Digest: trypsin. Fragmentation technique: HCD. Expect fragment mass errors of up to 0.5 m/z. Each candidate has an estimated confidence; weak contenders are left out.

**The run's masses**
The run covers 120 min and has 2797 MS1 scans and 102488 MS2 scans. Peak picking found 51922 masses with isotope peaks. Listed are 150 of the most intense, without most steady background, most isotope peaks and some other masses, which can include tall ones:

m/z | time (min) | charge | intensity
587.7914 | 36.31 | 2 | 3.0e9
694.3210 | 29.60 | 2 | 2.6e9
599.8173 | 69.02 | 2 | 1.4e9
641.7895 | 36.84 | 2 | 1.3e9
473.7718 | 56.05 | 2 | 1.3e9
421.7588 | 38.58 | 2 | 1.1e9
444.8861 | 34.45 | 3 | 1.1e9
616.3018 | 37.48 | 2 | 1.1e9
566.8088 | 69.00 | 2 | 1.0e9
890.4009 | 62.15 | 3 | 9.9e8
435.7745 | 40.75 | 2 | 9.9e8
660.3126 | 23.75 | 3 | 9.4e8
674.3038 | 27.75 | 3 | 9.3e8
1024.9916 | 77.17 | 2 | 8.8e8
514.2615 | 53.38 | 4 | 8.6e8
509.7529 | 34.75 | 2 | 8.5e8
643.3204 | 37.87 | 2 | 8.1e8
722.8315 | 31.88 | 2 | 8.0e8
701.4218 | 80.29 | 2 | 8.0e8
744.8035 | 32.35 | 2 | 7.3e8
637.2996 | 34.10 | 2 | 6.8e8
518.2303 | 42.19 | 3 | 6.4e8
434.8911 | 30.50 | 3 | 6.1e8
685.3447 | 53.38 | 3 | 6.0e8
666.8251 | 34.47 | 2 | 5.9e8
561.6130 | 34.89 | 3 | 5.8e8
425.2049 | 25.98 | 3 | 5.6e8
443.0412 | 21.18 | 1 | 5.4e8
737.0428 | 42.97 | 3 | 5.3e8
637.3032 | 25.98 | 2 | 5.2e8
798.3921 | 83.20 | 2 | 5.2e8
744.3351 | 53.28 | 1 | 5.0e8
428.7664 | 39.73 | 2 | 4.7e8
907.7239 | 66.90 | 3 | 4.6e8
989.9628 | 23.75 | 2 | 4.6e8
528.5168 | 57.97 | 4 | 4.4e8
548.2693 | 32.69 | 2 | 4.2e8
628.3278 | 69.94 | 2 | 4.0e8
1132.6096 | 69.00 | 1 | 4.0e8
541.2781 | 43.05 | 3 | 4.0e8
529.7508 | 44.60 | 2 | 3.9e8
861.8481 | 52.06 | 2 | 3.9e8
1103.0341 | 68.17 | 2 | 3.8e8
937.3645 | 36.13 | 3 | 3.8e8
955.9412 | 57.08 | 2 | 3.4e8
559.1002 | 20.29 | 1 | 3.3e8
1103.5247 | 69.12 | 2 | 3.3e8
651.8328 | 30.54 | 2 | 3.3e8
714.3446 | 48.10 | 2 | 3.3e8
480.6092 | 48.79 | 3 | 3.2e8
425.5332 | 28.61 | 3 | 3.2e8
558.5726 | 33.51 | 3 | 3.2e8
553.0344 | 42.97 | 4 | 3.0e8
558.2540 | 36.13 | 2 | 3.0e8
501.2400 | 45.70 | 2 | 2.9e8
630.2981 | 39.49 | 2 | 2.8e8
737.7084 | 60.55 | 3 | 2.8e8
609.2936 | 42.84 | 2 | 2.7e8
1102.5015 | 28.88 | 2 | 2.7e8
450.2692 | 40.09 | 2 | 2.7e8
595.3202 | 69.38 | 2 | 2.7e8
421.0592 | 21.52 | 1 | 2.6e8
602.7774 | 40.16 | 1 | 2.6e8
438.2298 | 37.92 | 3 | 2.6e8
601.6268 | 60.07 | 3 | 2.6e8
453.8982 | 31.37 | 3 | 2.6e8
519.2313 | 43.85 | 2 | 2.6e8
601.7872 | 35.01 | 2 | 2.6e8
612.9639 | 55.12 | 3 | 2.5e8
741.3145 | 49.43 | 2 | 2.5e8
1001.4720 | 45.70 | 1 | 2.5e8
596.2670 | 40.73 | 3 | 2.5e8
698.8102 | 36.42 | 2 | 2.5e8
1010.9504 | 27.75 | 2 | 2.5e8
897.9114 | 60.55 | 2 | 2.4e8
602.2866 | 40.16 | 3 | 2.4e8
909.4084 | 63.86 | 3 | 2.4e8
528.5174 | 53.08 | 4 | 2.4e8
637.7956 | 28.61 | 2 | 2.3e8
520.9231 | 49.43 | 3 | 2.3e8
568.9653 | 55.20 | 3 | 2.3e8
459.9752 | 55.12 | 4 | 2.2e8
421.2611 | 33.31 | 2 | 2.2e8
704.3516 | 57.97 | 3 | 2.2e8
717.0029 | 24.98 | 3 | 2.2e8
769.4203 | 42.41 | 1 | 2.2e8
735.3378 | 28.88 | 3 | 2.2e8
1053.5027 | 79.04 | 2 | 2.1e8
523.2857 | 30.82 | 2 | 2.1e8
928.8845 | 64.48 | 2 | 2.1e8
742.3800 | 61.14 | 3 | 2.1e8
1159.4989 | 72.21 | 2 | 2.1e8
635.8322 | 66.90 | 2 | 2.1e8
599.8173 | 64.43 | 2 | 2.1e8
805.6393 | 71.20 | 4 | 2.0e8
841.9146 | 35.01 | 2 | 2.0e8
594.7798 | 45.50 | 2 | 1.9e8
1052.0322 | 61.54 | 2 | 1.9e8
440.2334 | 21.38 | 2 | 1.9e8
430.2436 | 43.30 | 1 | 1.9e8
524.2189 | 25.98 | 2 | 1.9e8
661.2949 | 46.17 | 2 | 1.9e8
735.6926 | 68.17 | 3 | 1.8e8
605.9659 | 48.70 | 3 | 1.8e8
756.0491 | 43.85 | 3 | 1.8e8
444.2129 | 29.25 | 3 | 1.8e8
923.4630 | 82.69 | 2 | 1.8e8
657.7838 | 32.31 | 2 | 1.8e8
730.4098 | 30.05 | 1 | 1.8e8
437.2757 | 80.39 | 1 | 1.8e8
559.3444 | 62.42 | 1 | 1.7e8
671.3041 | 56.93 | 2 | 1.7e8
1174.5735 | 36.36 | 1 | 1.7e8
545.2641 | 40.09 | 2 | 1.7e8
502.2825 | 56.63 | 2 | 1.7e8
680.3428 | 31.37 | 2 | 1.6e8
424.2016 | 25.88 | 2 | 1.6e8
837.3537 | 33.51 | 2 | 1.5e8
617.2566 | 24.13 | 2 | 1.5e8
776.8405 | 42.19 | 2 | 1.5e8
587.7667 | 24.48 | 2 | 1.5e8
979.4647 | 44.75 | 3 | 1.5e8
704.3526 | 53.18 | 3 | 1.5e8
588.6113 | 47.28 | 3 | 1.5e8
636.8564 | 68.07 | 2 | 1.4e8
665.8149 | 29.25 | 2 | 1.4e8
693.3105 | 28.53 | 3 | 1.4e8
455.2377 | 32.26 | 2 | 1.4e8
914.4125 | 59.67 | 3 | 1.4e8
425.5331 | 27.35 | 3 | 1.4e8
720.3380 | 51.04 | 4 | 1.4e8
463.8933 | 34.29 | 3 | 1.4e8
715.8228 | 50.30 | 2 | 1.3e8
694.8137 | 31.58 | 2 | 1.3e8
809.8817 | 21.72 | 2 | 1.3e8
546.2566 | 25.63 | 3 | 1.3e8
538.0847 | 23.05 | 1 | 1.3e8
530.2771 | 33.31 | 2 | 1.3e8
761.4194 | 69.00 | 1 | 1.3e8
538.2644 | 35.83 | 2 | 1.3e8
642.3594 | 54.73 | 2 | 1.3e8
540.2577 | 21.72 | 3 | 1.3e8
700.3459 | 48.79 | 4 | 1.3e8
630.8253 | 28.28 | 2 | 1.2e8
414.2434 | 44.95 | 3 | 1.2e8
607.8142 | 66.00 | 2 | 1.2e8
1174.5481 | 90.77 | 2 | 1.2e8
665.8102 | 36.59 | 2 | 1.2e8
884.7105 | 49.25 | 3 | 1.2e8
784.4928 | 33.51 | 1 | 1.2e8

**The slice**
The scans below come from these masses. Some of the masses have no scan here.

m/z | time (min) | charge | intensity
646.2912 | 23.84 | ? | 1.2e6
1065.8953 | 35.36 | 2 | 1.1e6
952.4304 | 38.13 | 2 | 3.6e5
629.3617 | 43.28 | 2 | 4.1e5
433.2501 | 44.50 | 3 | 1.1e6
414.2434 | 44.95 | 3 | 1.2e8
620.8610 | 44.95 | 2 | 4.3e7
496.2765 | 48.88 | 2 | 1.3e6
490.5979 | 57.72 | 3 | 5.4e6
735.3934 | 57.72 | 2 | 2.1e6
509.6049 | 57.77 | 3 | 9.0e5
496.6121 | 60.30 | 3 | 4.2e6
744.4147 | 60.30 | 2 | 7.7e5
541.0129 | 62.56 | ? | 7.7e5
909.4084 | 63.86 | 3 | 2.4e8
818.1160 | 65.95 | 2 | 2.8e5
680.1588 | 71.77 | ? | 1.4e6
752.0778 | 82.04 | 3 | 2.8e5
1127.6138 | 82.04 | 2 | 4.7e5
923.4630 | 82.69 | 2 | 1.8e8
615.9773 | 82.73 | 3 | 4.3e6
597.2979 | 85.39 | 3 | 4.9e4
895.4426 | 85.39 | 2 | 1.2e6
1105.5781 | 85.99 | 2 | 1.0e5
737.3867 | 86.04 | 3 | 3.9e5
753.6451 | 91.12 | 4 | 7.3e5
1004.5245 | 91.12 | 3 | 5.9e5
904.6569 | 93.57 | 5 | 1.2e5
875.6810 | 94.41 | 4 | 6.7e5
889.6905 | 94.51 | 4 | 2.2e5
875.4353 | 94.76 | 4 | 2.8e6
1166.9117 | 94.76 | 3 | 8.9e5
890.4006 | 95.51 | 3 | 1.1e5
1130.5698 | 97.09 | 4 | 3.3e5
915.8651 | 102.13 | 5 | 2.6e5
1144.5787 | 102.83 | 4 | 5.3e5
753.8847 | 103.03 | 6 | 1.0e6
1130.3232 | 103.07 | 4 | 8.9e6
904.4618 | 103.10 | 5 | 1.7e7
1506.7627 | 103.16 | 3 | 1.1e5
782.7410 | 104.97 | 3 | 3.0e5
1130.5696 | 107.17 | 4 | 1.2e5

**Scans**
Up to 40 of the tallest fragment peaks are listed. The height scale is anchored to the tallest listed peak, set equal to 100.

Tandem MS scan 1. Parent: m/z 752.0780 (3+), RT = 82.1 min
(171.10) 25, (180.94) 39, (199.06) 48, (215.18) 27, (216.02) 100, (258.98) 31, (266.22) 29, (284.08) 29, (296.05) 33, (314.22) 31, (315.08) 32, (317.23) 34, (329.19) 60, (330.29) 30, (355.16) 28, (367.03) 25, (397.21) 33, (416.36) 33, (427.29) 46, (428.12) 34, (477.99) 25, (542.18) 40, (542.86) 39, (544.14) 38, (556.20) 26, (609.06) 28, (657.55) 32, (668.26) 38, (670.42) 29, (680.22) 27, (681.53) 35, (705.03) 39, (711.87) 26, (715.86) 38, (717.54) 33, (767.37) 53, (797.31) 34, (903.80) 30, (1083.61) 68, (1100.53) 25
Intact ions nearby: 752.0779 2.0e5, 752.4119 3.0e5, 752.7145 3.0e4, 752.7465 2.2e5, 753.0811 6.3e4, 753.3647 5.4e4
Peptide candidates:
1. SQLIVVEEGSEPSELIQVLGK [0.90]
Peak assignments:
317.23 y3
416.36 y4
544.14 y5
657.55 y6
1083.61 y10
542.18 y10++
216.02 b2
329.19 b3

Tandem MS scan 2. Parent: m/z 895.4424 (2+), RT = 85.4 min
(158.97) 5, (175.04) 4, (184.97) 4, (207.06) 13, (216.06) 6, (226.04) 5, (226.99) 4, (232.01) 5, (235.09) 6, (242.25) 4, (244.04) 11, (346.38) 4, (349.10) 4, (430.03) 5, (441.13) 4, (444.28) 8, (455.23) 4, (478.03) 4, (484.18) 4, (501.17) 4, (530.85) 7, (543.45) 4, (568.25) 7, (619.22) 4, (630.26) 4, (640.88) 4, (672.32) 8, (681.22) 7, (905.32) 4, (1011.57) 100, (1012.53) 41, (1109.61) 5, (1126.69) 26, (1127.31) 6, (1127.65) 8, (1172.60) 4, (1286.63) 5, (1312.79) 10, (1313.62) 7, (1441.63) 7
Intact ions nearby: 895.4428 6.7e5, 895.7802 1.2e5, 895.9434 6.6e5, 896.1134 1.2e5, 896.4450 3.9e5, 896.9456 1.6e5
Peptide candidates:
1. SFNEWDPLEEVIVGR [0.99]
Peak assignments:
175.04 y1
232.01 y2
444.28 y4
543.45 y5
672.32 y6
1011.57 y9
1126.69 y10
1312.79 y11
235.09 b2
349.10 b3
478.03 b4
1109.61 y10-NH3
207.06 a2
158.97 W immonium
1012.53 y9 iso1
1313.62 y11 iso1

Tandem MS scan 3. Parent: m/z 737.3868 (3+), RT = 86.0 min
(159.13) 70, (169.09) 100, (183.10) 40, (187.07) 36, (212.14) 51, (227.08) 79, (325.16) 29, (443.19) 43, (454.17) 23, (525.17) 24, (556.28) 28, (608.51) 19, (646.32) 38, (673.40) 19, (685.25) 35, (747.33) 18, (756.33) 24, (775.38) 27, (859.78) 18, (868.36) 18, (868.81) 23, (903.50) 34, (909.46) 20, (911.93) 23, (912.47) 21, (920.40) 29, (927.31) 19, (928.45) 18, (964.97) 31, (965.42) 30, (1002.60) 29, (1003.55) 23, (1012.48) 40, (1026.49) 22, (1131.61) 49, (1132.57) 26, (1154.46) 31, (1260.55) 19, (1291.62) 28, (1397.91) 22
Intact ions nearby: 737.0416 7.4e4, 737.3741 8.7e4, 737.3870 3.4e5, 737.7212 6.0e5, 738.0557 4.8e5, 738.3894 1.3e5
Peptide candidates:
1. APLPNLEALHQVEIELSEHA [0.99]
Peak assignments:
227.08 y2
443.19 y4
556.28 y5
685.25 y6
927.31 y8
1026.49 y9
1154.46 y10
1291.62 y11
646.32 y11++
859.78 y15++
964.97 y17++
169.09 b2
909.46 y8-H2O
1012.48 y18-H2O++

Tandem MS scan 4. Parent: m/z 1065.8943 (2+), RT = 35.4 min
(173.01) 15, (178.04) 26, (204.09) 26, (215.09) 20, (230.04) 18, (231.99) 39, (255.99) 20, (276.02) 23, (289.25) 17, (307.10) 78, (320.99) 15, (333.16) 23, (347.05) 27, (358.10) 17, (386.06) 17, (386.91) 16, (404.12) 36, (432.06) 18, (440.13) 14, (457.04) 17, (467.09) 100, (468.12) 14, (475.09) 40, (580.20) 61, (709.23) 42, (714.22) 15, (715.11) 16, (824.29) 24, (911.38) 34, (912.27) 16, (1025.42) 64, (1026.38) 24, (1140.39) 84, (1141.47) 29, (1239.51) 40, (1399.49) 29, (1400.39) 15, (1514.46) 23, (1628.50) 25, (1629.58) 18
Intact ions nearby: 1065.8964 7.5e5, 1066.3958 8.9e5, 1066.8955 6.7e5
Peptide candidates:
1. AC(cam)DGVNDC(cam)VDNSDELC(cam)C(cam)K [0.99]
Peak assignments:
307.10 y2
467.09 y3
580.20 y4
709.23 y5
824.29 y6
911.38 y7
1025.42 y8
1140.39 y9
1239.51 y10
1399.49 y11
1514.46 y12
1628.50 y13
231.99 b2
347.05 b3
404.12 b4
386.06 b4-H2O
714.22 b7-H2O
715.11 b7-NH3
204.09 a2
475.09 a5
468.12 y3 iso1
912.27 y7 iso1
1026.38 y8 iso1
1141.47 y9 iso1
1400.39 y11 iso1
1629.58 y13 iso1

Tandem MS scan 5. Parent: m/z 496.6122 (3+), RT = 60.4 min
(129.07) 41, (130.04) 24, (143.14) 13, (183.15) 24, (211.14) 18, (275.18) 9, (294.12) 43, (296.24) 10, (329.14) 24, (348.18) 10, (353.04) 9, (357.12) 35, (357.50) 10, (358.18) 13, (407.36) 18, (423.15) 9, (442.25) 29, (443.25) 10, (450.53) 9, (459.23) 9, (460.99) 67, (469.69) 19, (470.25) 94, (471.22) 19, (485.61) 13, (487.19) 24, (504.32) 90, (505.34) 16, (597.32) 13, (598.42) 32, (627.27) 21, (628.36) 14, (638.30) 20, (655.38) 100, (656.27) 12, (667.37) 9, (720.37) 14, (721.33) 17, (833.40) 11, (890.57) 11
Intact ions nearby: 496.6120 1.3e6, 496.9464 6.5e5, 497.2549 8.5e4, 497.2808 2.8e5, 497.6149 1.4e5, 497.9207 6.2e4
Peptide candidates:
1. REALQGITDPLFK [0.99]
Peak assignments:
294.12 y2
407.36 y3
504.32 y4
720.37 y6
833.40 y7
890.57 y8
357.12 b3
470.25 b4
655.38 b6
638.30 b6-NH3
329.14 a3
442.25 a4
129.07 a1 or y1-H2O
471.22 b4 iso1
505.34 y4 iso1
656.27 b6 iso1

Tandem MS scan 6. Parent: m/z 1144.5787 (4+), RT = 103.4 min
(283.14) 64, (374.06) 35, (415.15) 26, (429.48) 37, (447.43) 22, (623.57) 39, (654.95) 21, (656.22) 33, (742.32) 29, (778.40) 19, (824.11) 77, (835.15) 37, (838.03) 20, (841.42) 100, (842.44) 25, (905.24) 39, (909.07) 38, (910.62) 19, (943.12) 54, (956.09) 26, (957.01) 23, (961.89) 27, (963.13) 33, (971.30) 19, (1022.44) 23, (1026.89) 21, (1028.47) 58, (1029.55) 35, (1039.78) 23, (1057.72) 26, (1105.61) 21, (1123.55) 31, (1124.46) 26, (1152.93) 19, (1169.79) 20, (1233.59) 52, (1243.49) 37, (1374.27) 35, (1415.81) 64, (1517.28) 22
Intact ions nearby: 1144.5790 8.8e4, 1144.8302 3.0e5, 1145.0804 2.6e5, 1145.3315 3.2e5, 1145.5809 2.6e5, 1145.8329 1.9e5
Peptide candidates:
1. LH(cam)TDAFVPGQPFELQFLVLENEYQVFVNSKPIC(cam)QFAHR [0.25]
2. LHTD(cam)AFVPGQPFELQFLVLENEYQVFVNSKPIC(cam)QFAHR [0.05]
3. (cam)-LHTDAFVPGQPFELQFLVLENEYQVFVNSKPIC(cam)QFAHR [0.05]
The doubt is over which residue is modified.
Peak assignments under the best match:
1028.47 y8
1243.49 y10
742.32 b6
841.42 b7
1123.55 b10
943.12 b16++
1105.61 b19++ or b10-H2O
842.44 b7 iso1
1029.55 y8 iso1
1124.46 b10 iso1

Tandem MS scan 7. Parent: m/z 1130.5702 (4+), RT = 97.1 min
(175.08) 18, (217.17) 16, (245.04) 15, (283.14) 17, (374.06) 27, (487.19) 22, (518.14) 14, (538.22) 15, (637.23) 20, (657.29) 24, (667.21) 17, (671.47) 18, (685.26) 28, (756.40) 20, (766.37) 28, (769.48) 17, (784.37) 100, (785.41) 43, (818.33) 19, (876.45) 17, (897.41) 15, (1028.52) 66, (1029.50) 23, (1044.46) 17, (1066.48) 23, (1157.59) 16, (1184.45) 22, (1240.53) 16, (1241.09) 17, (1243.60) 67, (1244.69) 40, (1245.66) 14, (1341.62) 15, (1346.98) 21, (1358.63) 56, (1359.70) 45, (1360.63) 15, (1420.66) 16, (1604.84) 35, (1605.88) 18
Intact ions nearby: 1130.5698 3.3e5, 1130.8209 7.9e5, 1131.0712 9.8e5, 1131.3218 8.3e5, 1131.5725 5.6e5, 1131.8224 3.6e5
Peptide candidates:
1. LHTDAFVPGQPFELQFLVLENEYQVFVN(deam)SKPIC(cam)QFAHR [0.70]
Peak assignments:
175.08 y1
818.33 y6
1028.52 y8
1243.60 y10
1358.63 y11
1604.84 y13
1184.45 y19++
1241.09 y20++
1346.98 y22++
1420.66 y23++
538.22 b5
685.26 b6
784.37 b7
1066.48 b10
1341.62 y11-NH3
667.21 b6-H2O
766.37 b7-H2O
657.29 a6
756.40 a7
785.41 b7 iso1
1029.50 y8 iso1
1244.69 y10 iso1
1359.70 y11 iso1
1605.88 y13 iso1

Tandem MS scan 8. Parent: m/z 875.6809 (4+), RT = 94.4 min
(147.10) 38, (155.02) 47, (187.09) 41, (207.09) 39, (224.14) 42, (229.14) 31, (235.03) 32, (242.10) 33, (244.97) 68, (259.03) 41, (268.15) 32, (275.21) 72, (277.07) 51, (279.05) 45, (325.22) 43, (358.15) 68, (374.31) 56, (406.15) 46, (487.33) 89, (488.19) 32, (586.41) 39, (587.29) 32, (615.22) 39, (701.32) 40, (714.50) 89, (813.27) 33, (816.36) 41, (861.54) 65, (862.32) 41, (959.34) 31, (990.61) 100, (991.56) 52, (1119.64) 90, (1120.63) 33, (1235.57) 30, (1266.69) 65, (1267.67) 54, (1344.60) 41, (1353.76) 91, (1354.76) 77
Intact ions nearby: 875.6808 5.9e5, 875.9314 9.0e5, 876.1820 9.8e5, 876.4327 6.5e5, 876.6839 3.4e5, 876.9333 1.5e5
Peptide candidates:
1. GPSTLDELFEELDKN(deam)GDGEVSFEEFQVLVKK [0.75]
Peak assignments:
147.10 y1
275.21 y2
374.31 y3
487.33 y4
586.41 y5
714.50 y6
861.54 y7
990.61 y8
1119.64 y9
1266.69 y10
1353.76 y11
1344.60 y23++
155.02 b2
242.10 b3
813.27 b8
224.14 b3-H2O
488.19 y4 iso1
991.56 y8 iso1
1120.63 y9 iso1
1267.67 y10 iso1
1354.76 y11 iso1

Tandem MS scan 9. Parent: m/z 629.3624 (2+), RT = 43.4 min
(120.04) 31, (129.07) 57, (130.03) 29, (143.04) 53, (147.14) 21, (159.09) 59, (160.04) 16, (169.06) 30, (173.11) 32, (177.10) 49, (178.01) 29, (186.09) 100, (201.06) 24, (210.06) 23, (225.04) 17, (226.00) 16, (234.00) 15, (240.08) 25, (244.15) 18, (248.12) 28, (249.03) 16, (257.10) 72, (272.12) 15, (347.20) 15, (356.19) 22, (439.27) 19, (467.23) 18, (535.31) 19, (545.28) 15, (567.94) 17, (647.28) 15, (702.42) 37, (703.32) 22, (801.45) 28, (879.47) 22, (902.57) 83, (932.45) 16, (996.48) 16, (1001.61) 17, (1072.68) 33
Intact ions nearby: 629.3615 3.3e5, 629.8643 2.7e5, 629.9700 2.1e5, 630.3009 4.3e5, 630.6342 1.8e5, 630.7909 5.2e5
Peptide candidates:
1. GQAVTVLQNTVK [0.99]
Peak assignments:
147.14 y1
347.20 y3
702.42 y6
801.45 y7
902.57 y8
1001.61 y9
1072.68 y10
186.09 b2
257.10 b3
356.19 b4
129.07 y1-H2O
169.06 b2-NH3
240.08 b3-NH3
439.27 b5-H2O

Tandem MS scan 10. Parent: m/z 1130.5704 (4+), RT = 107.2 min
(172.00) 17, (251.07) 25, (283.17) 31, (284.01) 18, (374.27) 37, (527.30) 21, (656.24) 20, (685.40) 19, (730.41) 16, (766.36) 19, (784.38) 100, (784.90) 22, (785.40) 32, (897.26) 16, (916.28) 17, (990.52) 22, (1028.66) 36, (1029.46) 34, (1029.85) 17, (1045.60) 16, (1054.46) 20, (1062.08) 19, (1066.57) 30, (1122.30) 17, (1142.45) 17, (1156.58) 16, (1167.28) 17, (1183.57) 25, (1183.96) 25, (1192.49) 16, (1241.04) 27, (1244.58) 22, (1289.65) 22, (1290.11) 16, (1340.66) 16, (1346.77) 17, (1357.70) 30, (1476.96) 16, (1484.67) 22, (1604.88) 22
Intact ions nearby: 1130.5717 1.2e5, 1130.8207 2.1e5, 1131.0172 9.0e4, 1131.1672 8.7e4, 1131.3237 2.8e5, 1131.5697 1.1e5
Peptide candidates:
1. LHTDAFVPGQPFELQFLVLEN(deam)EYQVFVNSKPIC(cam)QFAHR [0.55]
2. LHTDAFVPGQPFELQFLVLENEYQ(deam)VFVNSKPIC(cam)QFAHR [0.10]
3. LHTDAFVPGQPFELQFLVLENEYQVFVN(deam)SKPIC(cam)QFAHR [0.05]
4. LHTDAFVPGQPFELQ(deam)FLVLENEYQVFVNSKPIC(cam)QFAHR [0.05]
The doubt is over which residue is modified.
Peak assignments under the best match:
1028.66 y8
1156.58 y9
1357.70 y11
916.28 y15++
1062.08 y17++
1183.96 y19++
1241.04 y20++
1290.11 y21++
1346.77 y22++
1484.67 y24++
251.07 b2
685.40 b6
784.38 b7
1066.57 b10
656.24 b12++
1340.66 y11-NH3
766.36 b7-H2O

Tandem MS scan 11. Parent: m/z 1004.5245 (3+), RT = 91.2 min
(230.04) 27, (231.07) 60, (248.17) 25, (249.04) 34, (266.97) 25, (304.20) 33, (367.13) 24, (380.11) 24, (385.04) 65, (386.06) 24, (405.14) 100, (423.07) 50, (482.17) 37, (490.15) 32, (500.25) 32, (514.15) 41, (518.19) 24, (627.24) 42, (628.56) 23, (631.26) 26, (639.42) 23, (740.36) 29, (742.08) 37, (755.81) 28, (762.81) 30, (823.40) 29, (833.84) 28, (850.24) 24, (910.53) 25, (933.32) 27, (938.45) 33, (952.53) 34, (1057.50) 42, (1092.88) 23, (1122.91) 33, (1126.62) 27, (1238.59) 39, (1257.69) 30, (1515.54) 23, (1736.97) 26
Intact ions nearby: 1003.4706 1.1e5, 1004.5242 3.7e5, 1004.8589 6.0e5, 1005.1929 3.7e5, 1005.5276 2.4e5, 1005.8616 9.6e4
Peptide candidates:
1. SSFTILLSNTETHEEKEILVLLEHQT [0.90]
Peak assignments:
248.17 y2
385.04 y3
514.15 y4
627.24 y5
740.36 y6
952.53 y8
1238.59 y21++
423.07 b4
482.17 b9++
230.04 y2-H2O
231.07 y2-NH3
367.13 y3-H2O
405.14 b4-H2O
518.19 b5-H2O
631.26 b6-H2O
386.06 y3 iso1

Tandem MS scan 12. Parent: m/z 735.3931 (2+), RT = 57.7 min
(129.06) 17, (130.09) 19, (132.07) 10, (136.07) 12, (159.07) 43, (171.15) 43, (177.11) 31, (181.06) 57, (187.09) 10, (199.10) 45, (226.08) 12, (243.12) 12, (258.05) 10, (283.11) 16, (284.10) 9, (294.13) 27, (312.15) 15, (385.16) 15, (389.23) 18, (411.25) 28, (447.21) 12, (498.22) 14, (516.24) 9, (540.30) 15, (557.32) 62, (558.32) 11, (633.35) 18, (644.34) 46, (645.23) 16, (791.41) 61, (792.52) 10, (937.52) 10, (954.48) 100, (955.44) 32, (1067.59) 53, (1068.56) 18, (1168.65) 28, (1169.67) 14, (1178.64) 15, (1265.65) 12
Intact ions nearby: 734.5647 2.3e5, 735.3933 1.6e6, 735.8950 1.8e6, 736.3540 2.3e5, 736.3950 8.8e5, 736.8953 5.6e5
Peptide candidates:
1. GFPTIYFSPANKK [0.99]
Peak assignments:
389.23 y3
557.32 y5
644.34 y6
791.41 y7
954.48 y8
1067.59 y9
1168.65 y10
1265.65 y11
633.35 y11++
516.24 b5
129.06 y1-H2O
130.09 y1-NH3
540.30 y5-NH3
937.52 y8-NH3
187.09 b2-H2O
385.16 b4-H2O
498.22 b5-H2O
177.11 a2
136.07 Y immonium
558.32 y5 iso1
645.23 y6 iso1
792.52 y7 iso1
955.44 y8 iso1
1068.56 y9 iso1
1169.67 y10 iso1

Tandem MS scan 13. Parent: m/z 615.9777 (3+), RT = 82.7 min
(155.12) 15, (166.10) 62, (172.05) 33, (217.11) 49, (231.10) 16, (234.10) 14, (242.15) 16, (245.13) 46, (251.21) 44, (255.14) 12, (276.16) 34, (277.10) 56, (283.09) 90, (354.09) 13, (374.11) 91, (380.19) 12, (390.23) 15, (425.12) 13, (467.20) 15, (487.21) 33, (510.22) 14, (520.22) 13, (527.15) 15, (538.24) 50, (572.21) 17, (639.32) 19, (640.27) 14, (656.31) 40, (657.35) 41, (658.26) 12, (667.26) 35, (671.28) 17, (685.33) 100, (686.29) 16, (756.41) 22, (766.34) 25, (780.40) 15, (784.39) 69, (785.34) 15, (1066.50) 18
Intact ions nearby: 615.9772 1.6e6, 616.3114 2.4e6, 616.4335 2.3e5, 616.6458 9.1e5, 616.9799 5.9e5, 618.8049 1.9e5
Peptide candidates:
1. LHTDAFVPGQPFELQF [0.99]
Peak assignments:
166.10 y1
780.40 y6
251.21 b2
467.20 b4
538.24 b5
685.33 b6
784.39 b7
1066.50 b10
656.31 b12++
276.16 y2-H2O
277.10 y2-NH3
390.23 y3-NH3
520.22 b5-H2O
766.34 b7-H2O
510.22 a5
657.35 a6
756.41 a7
234.10 b4++ or b2-NH3
686.29 b6 iso1
785.34 b7 iso1

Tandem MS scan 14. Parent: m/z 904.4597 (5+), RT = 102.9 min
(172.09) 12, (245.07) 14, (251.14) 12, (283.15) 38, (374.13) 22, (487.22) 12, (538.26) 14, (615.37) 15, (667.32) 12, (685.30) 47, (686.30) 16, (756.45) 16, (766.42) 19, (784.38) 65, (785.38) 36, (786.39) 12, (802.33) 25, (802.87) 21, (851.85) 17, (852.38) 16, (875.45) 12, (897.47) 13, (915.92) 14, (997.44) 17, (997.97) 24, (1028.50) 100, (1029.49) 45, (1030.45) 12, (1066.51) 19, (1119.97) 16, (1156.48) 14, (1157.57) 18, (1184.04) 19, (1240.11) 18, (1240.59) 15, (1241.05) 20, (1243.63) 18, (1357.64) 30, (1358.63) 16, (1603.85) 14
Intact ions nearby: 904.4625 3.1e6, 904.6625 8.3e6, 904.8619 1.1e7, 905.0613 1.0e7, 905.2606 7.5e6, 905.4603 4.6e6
Compared with scan 13, this peptide measures about 2672.35 Da heavier. The peaks in common include scan 13's b2, b5, b6, b7 and b10.
Peptide candidates:
1. LHTDAFVPGQPFELQFLVLENEYQVFVNSKPIC(cam)QFAHR [0.90]
Peak assignments:
1028.50 y8
1156.48 y9
1243.63 y10
1357.64 y11
1603.85 y13
802.33 y13++
851.85 y14++
915.92 y15++
997.97 y16++
1184.04 y19++
1240.11 y20++
251.14 b2
538.26 b5
685.30 b6
784.38 b7
1066.51 b10
667.32 b6-H2O
766.42 b7-H2O
756.45 a7
686.30 b6 iso1
785.38 b7 iso1
1029.49 y8 iso1
1358.63 y11 iso1

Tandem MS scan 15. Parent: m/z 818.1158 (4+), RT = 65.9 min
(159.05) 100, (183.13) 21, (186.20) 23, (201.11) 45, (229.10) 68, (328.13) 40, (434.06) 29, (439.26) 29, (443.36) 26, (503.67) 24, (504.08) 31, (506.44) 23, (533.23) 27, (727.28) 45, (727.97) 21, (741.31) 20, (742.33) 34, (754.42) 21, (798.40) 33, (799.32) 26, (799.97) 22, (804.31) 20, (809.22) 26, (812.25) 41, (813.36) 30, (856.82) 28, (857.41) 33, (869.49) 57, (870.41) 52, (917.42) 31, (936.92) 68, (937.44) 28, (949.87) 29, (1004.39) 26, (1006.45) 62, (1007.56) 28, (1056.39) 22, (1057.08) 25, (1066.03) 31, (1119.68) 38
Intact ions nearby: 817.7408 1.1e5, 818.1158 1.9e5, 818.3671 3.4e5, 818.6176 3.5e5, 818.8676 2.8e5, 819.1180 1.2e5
Peptide candidates:
1. VEVYYDGQWGTVC(cam)DDDFTIHAAH(cam)VVC(cam)R [0.70]
Peak assignments:
434.06 y3
533.23 y4
727.28 y5
798.40 y6
869.49 y7
1006.45 y8
503.67 y8++
1119.68 y9
856.82 y14++
936.92 y15++
229.10 b2
328.13 b3
1056.39 y18-H2O++
201.11 a2
741.31 a6
159.05 W immonium
1007.56 y8 iso1

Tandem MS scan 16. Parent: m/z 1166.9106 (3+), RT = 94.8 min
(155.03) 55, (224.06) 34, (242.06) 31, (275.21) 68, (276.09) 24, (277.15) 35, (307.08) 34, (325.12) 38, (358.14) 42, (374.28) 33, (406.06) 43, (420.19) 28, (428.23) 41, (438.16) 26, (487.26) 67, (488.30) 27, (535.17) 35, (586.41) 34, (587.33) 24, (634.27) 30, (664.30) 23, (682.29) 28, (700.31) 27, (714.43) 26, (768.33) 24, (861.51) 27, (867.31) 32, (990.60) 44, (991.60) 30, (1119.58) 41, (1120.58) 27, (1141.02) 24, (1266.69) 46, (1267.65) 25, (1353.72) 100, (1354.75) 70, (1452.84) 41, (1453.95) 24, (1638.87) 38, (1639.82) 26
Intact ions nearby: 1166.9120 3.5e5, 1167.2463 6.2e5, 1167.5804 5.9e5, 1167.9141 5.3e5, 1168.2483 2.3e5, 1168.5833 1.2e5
Peptide candidates:
1. GPSTLDELFEELDKNGDGEVSFEEFQVLVKK [0.99]
Peak assignments:
275.21 y2
374.28 y3
487.26 y4
586.41 y5
714.43 y6
861.51 y7
990.60 y8
1119.58 y9
1266.69 y10
1353.72 y11
1452.84 y12
1638.87 y14
1141.02 y20++
155.03 b2
242.06 b3
700.31 b7
224.06 b3-H2O
325.12 b4-H2O
438.16 b5-H2O
682.29 b7-H2O
428.23 a5
488.30 y4 iso1
991.60 y8 iso1
1120.58 y9 iso1
1267.65 y10 iso1
1354.75 y11 iso1
1453.95 y12 iso1
1639.82 y14 iso1

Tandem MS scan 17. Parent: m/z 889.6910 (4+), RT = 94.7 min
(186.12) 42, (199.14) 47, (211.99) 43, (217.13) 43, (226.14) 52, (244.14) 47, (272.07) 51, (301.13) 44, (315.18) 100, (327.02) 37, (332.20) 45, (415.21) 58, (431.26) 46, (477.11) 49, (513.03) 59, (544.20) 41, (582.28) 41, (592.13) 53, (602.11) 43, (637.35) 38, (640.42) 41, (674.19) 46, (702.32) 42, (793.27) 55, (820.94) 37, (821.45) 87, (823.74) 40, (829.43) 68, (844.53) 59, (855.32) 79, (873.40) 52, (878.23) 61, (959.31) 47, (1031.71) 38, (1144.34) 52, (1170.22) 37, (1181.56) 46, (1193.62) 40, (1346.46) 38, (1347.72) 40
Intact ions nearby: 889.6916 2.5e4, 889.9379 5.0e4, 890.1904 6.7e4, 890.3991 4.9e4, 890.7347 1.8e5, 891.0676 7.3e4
Peptide candidates: no peptide assigned

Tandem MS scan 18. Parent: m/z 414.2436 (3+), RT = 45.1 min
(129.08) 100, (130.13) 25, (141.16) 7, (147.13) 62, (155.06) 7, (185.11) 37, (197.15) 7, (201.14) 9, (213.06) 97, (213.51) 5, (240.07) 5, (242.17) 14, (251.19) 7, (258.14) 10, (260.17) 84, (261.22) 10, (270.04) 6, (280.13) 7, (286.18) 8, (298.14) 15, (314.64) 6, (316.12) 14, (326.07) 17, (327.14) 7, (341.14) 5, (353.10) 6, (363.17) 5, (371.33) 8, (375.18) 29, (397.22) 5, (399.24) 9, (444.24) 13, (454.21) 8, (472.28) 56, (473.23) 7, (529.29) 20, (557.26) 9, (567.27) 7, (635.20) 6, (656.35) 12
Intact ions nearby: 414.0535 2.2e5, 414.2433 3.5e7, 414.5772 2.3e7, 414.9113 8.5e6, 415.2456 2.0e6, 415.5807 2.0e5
Peptide candidates:
1. VLKEDALPDLK [0.99]
Peak assignments:
147.13 y1
260.17 y2
375.18 y3
472.28 y4
213.06 b2
341.14 b3
129.08 y1-H2O
242.17 y2-H2O
454.21 y4-H2O
185.11 a2
656.35 y6 or b6
473.23 y4 iso1

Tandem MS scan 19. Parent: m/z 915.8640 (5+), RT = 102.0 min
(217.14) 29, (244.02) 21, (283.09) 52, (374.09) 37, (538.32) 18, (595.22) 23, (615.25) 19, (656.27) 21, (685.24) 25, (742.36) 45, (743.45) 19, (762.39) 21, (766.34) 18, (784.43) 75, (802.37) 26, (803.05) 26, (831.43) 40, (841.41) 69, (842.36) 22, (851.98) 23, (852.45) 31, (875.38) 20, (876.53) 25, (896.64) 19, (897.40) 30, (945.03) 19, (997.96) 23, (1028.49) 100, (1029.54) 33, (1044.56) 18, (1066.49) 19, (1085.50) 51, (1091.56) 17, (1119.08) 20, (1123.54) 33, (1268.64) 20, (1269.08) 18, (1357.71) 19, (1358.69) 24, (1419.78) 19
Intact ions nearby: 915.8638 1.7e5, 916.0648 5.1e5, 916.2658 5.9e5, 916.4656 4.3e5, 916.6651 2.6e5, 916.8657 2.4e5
Peptide candidates: unassigned

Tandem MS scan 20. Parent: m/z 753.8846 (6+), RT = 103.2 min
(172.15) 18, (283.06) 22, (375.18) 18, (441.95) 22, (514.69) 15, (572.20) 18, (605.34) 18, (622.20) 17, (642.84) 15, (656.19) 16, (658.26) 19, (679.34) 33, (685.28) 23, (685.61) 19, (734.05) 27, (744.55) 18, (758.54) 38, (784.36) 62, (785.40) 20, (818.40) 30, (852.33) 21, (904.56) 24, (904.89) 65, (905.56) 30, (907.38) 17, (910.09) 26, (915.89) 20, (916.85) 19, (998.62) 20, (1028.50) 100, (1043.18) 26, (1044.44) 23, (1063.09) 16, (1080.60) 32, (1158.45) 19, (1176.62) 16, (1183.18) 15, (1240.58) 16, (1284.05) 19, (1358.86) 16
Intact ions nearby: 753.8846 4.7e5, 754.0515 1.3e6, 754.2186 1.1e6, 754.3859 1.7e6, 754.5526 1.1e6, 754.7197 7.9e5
The same neutral mass as scan 14, at another charge and at about the same time. Recurring here: that scan's b6, b7, y8, y15++ and y20++.
Peptide candidates:
1. LHTDAFVPGQPFELQFLVLENEYQVFVNSKPIC(cam)QFAHR [0.90]
Peak assignments:
658.26 y5
818.40 y6
1028.50 y8
514.69 y8++
679.34 y11++
915.89 y15++
1240.58 y20++
685.28 b6
784.36 b7
785.40 b7 iso1

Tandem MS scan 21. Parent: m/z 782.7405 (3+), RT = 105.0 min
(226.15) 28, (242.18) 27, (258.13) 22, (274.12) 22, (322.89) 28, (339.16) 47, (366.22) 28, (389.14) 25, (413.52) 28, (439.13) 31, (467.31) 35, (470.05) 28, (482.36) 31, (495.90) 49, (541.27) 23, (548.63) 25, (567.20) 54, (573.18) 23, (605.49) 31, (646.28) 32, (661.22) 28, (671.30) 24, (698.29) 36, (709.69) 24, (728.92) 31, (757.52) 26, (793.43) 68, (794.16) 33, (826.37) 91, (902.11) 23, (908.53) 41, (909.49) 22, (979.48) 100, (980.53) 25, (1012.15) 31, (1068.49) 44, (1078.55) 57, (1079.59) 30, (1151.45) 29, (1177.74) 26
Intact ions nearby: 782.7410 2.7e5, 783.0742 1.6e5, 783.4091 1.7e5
Peptide candidates:
1. PQITEEQLETVVADFSGLLEK [0.99]
Peak assignments:
389.14 y3
646.28 y6
793.43 y7
908.53 y8
979.48 y9
1078.55 y10
1177.74 y11
226.15 b2
339.16 b3
698.29 b6
826.37 b7
1068.49 b9
258.13 y2-H2O
1151.45 b10-H2O
541.27 y5-H2O or a5
909.49 y8 iso1
980.53 y9 iso1
1079.59 y10 iso1

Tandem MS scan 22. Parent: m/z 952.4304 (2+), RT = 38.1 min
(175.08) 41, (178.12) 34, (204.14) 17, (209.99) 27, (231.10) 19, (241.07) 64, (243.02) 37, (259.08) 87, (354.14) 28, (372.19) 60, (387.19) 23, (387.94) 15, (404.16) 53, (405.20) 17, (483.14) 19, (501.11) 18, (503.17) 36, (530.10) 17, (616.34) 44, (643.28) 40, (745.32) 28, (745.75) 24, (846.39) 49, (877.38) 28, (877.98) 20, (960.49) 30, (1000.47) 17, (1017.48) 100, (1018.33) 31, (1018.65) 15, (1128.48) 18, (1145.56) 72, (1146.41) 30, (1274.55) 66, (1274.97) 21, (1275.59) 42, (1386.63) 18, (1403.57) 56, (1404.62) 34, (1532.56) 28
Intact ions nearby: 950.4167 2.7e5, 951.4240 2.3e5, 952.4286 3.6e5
Peptide candidates:
1. EELEEEQGNTELVNDR [0.99]
Peak assignments:
175.08 y1
404.16 y3
503.17 y4
616.34 y5
745.32 y6
846.39 y7
960.49 y8
1017.48 y9
1145.56 y10
1274.55 y11
1403.57 y12
1532.56 y13
259.08 b2
372.19 b3
501.11 b4
387.19 y3-NH3
1000.47 y9-NH3
1128.48 y10-NH3
1386.63 y12-NH3
241.07 b2-H2O
354.14 b3-H2O
483.14 b4-H2O
231.10 a2
405.20 y3 iso1
1018.33 y9 iso1
1146.41 y10 iso1
1404.62 y12 iso1

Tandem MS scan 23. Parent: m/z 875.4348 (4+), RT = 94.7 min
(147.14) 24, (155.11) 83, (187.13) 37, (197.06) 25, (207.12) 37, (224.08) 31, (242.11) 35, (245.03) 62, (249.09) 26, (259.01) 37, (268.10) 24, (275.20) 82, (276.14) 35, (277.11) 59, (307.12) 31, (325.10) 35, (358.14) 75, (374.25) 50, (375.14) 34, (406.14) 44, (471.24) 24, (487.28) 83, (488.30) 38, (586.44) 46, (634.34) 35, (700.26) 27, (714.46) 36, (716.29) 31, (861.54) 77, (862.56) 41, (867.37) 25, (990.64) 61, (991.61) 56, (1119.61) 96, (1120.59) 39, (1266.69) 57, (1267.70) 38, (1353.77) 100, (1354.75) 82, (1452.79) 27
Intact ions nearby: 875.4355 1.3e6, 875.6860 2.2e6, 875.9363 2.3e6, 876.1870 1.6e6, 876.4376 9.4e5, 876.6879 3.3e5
The same neutral mass as scan 16, at another charge and at about the same time. Recurring here: scan 16's y5, y6, y7, y8, y9, y10, y11 and y12.
Peptide candidates:
1. GPSTLDELFEELDKNGDGEVSFEEFQVLVKK [0.99]
Peak assignments:
147.14 y1
275.20 y2
374.25 y3
487.28 y4
586.44 y5
714.46 y6
861.54 y7
990.64 y8
1119.61 y9
1266.69 y10
1353.77 y11
1452.79 y12
155.11 b2
242.11 b3
700.26 b7
224.08 b3-H2O
325.10 b4-H2O
862.56 y7 iso1
1120.59 y9 iso1
1267.70 y10 iso1
1354.75 y11 iso1

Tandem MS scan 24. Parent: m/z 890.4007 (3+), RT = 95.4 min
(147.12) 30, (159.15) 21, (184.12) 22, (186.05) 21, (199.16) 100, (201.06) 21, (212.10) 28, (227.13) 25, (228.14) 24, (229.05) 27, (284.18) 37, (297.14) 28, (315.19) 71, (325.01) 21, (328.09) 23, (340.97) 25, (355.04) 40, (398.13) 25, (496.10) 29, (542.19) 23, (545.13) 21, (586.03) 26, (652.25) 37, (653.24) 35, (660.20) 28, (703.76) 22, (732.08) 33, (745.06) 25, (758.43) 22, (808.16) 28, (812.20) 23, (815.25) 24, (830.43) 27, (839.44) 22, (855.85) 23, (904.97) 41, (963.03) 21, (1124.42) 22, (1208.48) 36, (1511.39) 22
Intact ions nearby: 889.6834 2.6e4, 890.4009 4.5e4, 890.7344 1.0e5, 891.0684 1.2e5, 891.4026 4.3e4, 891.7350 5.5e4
Peptide candidates: no confident match

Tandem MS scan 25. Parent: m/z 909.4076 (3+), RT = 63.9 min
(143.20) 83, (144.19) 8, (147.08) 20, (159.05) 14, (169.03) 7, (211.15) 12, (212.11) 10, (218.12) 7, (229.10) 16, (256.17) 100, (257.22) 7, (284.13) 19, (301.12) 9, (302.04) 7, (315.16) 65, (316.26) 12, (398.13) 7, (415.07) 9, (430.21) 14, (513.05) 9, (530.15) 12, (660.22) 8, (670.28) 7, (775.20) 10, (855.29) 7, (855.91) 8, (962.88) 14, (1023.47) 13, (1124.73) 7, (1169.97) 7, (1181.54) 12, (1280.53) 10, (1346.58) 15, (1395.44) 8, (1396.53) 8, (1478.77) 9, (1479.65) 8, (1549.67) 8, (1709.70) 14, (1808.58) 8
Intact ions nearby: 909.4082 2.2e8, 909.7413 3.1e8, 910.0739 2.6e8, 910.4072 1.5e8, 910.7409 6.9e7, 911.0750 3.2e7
Peptide candidates: not identified

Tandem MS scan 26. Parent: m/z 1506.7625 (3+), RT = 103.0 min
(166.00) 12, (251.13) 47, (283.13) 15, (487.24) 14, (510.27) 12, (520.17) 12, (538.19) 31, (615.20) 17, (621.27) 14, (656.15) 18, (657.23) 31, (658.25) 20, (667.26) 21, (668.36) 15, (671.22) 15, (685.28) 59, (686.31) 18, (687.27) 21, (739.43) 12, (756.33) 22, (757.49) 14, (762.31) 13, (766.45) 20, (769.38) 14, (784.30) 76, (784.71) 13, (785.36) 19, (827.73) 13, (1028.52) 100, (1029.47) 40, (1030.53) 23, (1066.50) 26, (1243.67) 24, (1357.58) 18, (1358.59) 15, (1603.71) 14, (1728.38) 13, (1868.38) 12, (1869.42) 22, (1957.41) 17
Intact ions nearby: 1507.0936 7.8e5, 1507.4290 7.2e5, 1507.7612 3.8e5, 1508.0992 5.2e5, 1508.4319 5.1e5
The same neutral mass as scan 20, in a different charge state and at about the same time. Recurring here: scan 20's b6, b7, y5 and y8.
Peptide candidates:
1. LHTDAFVPGQPFELQFLVLENEYQVFVNSKPIC(cam)QFAHR [0.90]
Peak assignments:
658.25 y5
1028.52 y8
1243.67 y10
1357.58 y11
1603.71 y13
1868.38 y31++
251.13 b2
538.19 b5
685.28 b6
784.30 b7
1066.50 b10
656.15 b12++
520.17 b5-H2O
667.26 b6-H2O
510.27 a5
657.23 a6
756.33 a7
686.31 b6 iso1
1029.47 y8 iso1
1358.59 y11 iso1

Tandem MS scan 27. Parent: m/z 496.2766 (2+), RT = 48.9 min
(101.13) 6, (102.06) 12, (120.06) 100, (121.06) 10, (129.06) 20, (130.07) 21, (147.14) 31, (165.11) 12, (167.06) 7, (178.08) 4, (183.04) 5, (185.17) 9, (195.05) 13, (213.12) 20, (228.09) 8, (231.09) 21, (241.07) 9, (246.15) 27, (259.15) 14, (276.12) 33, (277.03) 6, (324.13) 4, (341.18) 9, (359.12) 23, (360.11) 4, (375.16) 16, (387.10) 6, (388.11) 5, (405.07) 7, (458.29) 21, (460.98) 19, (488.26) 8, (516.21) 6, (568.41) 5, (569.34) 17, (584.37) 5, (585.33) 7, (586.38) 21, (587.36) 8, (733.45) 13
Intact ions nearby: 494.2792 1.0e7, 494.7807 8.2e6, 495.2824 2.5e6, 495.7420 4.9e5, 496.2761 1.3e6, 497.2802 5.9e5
Peptide candidates:
1. EEFQVLVK [0.99]
Peak assignments:
147.14 y1
246.15 y2
359.12 y3
458.29 y4
586.38 y5
733.45 y6
259.15 b2
129.06 y1-H2O
130.07 y1-NH3
228.09 y2-H2O
341.18 y3-H2O
568.41 y5-H2O
569.34 y5-NH3
241.07 b2-H2O
516.21 b4-H2O
102.06 a1
231.09 a2
120.06 F immonium
360.11 y3 iso1
587.36 y5 iso1

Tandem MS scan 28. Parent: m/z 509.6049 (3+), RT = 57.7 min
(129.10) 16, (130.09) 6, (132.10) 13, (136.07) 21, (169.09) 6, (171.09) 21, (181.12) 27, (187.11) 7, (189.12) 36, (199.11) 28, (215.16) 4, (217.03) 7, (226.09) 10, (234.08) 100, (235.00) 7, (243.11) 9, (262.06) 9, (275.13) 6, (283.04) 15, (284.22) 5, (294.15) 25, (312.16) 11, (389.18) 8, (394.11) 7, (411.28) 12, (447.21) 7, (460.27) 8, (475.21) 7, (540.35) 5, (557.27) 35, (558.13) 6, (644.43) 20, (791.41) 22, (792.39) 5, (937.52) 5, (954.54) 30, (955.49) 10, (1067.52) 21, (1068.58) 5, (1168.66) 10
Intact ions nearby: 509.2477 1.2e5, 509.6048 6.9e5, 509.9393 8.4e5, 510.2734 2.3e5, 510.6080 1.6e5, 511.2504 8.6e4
Compared with scan 12, this peptide measures about 57.02 Da heavier. Shared peaks include scan 12's y3, y5, y6, y7, y8 and y10.
Peptide candidates:
1. (cam)-GFPTIYFSPANKK [0.70]
Peak assignments:
275.13 y2
389.18 y3
557.27 y5
644.43 y6
791.41 y7
954.54 y8
1168.66 y10
262.06 b2
129.10 y1-H2O
540.35 y5-NH3
937.52 y8-NH3
234.08 a2
1067.52 b9 or y9
136.07 Y immonium
558.13 y5 iso1
792.39 y7 iso1
955.49 y8 iso1

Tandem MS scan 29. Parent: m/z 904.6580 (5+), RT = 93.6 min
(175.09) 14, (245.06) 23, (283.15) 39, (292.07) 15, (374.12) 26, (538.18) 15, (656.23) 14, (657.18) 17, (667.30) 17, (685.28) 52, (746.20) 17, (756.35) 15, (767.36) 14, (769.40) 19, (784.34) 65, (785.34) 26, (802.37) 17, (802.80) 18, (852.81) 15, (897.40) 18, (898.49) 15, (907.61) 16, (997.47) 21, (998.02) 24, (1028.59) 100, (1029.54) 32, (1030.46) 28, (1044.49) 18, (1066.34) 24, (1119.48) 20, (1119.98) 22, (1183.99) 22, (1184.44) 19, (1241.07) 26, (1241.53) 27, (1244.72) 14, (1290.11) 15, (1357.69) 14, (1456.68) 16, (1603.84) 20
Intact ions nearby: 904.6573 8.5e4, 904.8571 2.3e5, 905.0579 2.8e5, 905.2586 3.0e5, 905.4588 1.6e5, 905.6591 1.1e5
Against scan 26, the neutral mass is about 0.99 Da heavier. The peaks in common include scan 26's b5, b6, b7, b10, b12++, y8, y11 and y13.
Peptide candidates:
1. LHTDAFVPGQPFELQFLVLEN(deam)EYQVFVNSKPIC(cam)QFAHR [0.55]
2. LHTDAFVPGQPFELQFLVLENEYQ(deam)VFVNSKPIC(cam)QFAHR [0.25]
The doubt is over which residue is modified.
Peak assignments under the best match:
175.09 y1
1028.59 y8
1357.69 y11
1456.68 y12
1603.84 y13
802.37 y13++
997.47 y16++
1183.99 y19++
1241.07 y20++
1290.11 y21++
538.18 b5
685.28 b6
784.34 b7
1066.34 b10
656.23 b12++
667.30 b6-H2O
756.35 a7
1119.48 y18++ or y27+++
785.34 b7 iso1
1029.54 y8 iso1

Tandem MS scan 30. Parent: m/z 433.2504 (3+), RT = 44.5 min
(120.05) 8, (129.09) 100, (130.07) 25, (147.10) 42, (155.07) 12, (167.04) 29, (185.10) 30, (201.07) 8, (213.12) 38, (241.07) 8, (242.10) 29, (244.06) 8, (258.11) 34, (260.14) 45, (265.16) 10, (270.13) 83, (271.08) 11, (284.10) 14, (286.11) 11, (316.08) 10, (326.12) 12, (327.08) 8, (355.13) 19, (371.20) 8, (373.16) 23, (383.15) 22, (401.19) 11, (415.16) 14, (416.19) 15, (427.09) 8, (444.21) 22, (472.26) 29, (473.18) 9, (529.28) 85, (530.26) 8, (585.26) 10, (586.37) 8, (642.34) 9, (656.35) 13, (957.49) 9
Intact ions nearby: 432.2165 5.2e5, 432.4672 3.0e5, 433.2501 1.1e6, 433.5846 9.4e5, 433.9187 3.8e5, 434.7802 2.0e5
Relative to scan 18, the neutral mass is about 57.02 Da heavier. Recurring here: that scan's b2, y1 and y2. Shifted by that mass: that scan's y4 to 529.28.
Peptide candidates:
1. VLKEDALPD(cam)LK [0.65]
Peak assignments:
147.10 y1
260.14 y2
529.28 y4
265.16 y4++
642.34 y5
957.49 y8
213.12 b2
585.26 b5
656.35 b6
129.09 y1-H2O
242.10 y2-H2O
284.10 b5-H2O++
185.10 a2
415.16 y3-NH3 or y7++
530.26 y4 iso1

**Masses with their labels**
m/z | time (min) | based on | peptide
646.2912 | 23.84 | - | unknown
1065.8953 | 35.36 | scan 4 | AC(cam)DGVNDC(cam)VDNSDELC(cam)C(cam)K
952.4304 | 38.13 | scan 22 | EELEEEQGNTELVNDR
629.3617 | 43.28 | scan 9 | GQAVTVLQNTVK
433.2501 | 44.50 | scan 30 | VLKEDALPD(cam)LK (uncertain)
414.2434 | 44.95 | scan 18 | VLKEDALPDLK
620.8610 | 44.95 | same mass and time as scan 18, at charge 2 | VLKEDALPDLK
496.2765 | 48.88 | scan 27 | EEFQVLVK
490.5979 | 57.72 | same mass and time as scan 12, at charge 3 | GFPTIYFSPANKK
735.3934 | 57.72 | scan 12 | GFPTIYFSPANKK
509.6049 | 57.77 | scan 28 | (cam)-GFPTIYFSPANKK (uncertain)
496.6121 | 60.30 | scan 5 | REALQGITDPLFK
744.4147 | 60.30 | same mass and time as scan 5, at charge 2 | REALQGITDPLFK
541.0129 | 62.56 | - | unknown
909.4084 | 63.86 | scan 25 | unknown
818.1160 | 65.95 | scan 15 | VEVYYDGQWGTVC(cam)DDDFTIHAAH(cam)VVC(cam)R (uncertain)
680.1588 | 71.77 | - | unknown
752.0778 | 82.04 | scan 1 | SQLIVVEEGSEPSELIQVLGK
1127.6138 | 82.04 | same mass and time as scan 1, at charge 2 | SQLIVVEEGSEPSELIQVLGK
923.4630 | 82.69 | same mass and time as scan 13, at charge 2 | LHTDAFVPGQPFELQF
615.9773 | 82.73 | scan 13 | LHTDAFVPGQPFELQF
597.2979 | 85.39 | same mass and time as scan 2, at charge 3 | SFNEWDPLEEVIVGR
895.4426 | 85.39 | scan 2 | SFNEWDPLEEVIVGR
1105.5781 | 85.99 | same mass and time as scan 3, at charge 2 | APLPNLEALHQVEIELSEHA
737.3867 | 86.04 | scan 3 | APLPNLEALHQVEIELSEHA
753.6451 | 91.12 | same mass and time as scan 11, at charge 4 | SSFTILLSNTETHEEKEILVLLEHQT
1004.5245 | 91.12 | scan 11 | SSFTILLSNTETHEEKEILVLLEHQT
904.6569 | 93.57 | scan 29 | LHTDAFVPGQPFELQFLVLEN(deam)EYQVFVNSKPIC(cam)QFAHR (uncertain)
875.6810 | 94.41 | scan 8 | GPSTLDELFEELDKN(deam)GDGEVSFEEFQVLVKK (uncertain)
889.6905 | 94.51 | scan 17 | unknown
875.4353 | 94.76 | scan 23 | GPSTLDELFEELDKNGDGEVSFEEFQVLVKK
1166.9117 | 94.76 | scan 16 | GPSTLDELFEELDKNGDGEVSFEEFQVLVKK
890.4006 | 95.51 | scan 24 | unknown
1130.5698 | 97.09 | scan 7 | LHTDAFVPGQPFELQFLVLENEYQVFVN(deam)SKPIC(cam)QFAHR (uncertain)
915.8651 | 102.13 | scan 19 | unknown
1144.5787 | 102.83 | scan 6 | LH(cam)TDAFVPGQPFELQFLVLENEYQVFVNSKPIC(cam)QFAHR (only a guess)
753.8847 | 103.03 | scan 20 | LHTDAFVPGQPFELQFLVLENEYQVFVNSKPIC(cam)QFAHR
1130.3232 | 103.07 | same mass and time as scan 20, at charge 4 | LHTDAFVPGQPFELQFLVLENEYQVFVNSKPIC(cam)QFAHR
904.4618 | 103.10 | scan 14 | LHTDAFVPGQPFELQFLVLENEYQVFVNSKPIC(cam)QFAHR
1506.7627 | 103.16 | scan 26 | LHTDAFVPGQPFELQFLVLENEYQVFVNSKPIC(cam)QFAHR
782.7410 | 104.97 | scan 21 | PQITEEQLETVVADFSGLLEK
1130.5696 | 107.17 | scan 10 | LHTDAFVPGQPFELQFLVLEN(deam)EYQVFVNSKPIC(cam)QFAHR (uncertain)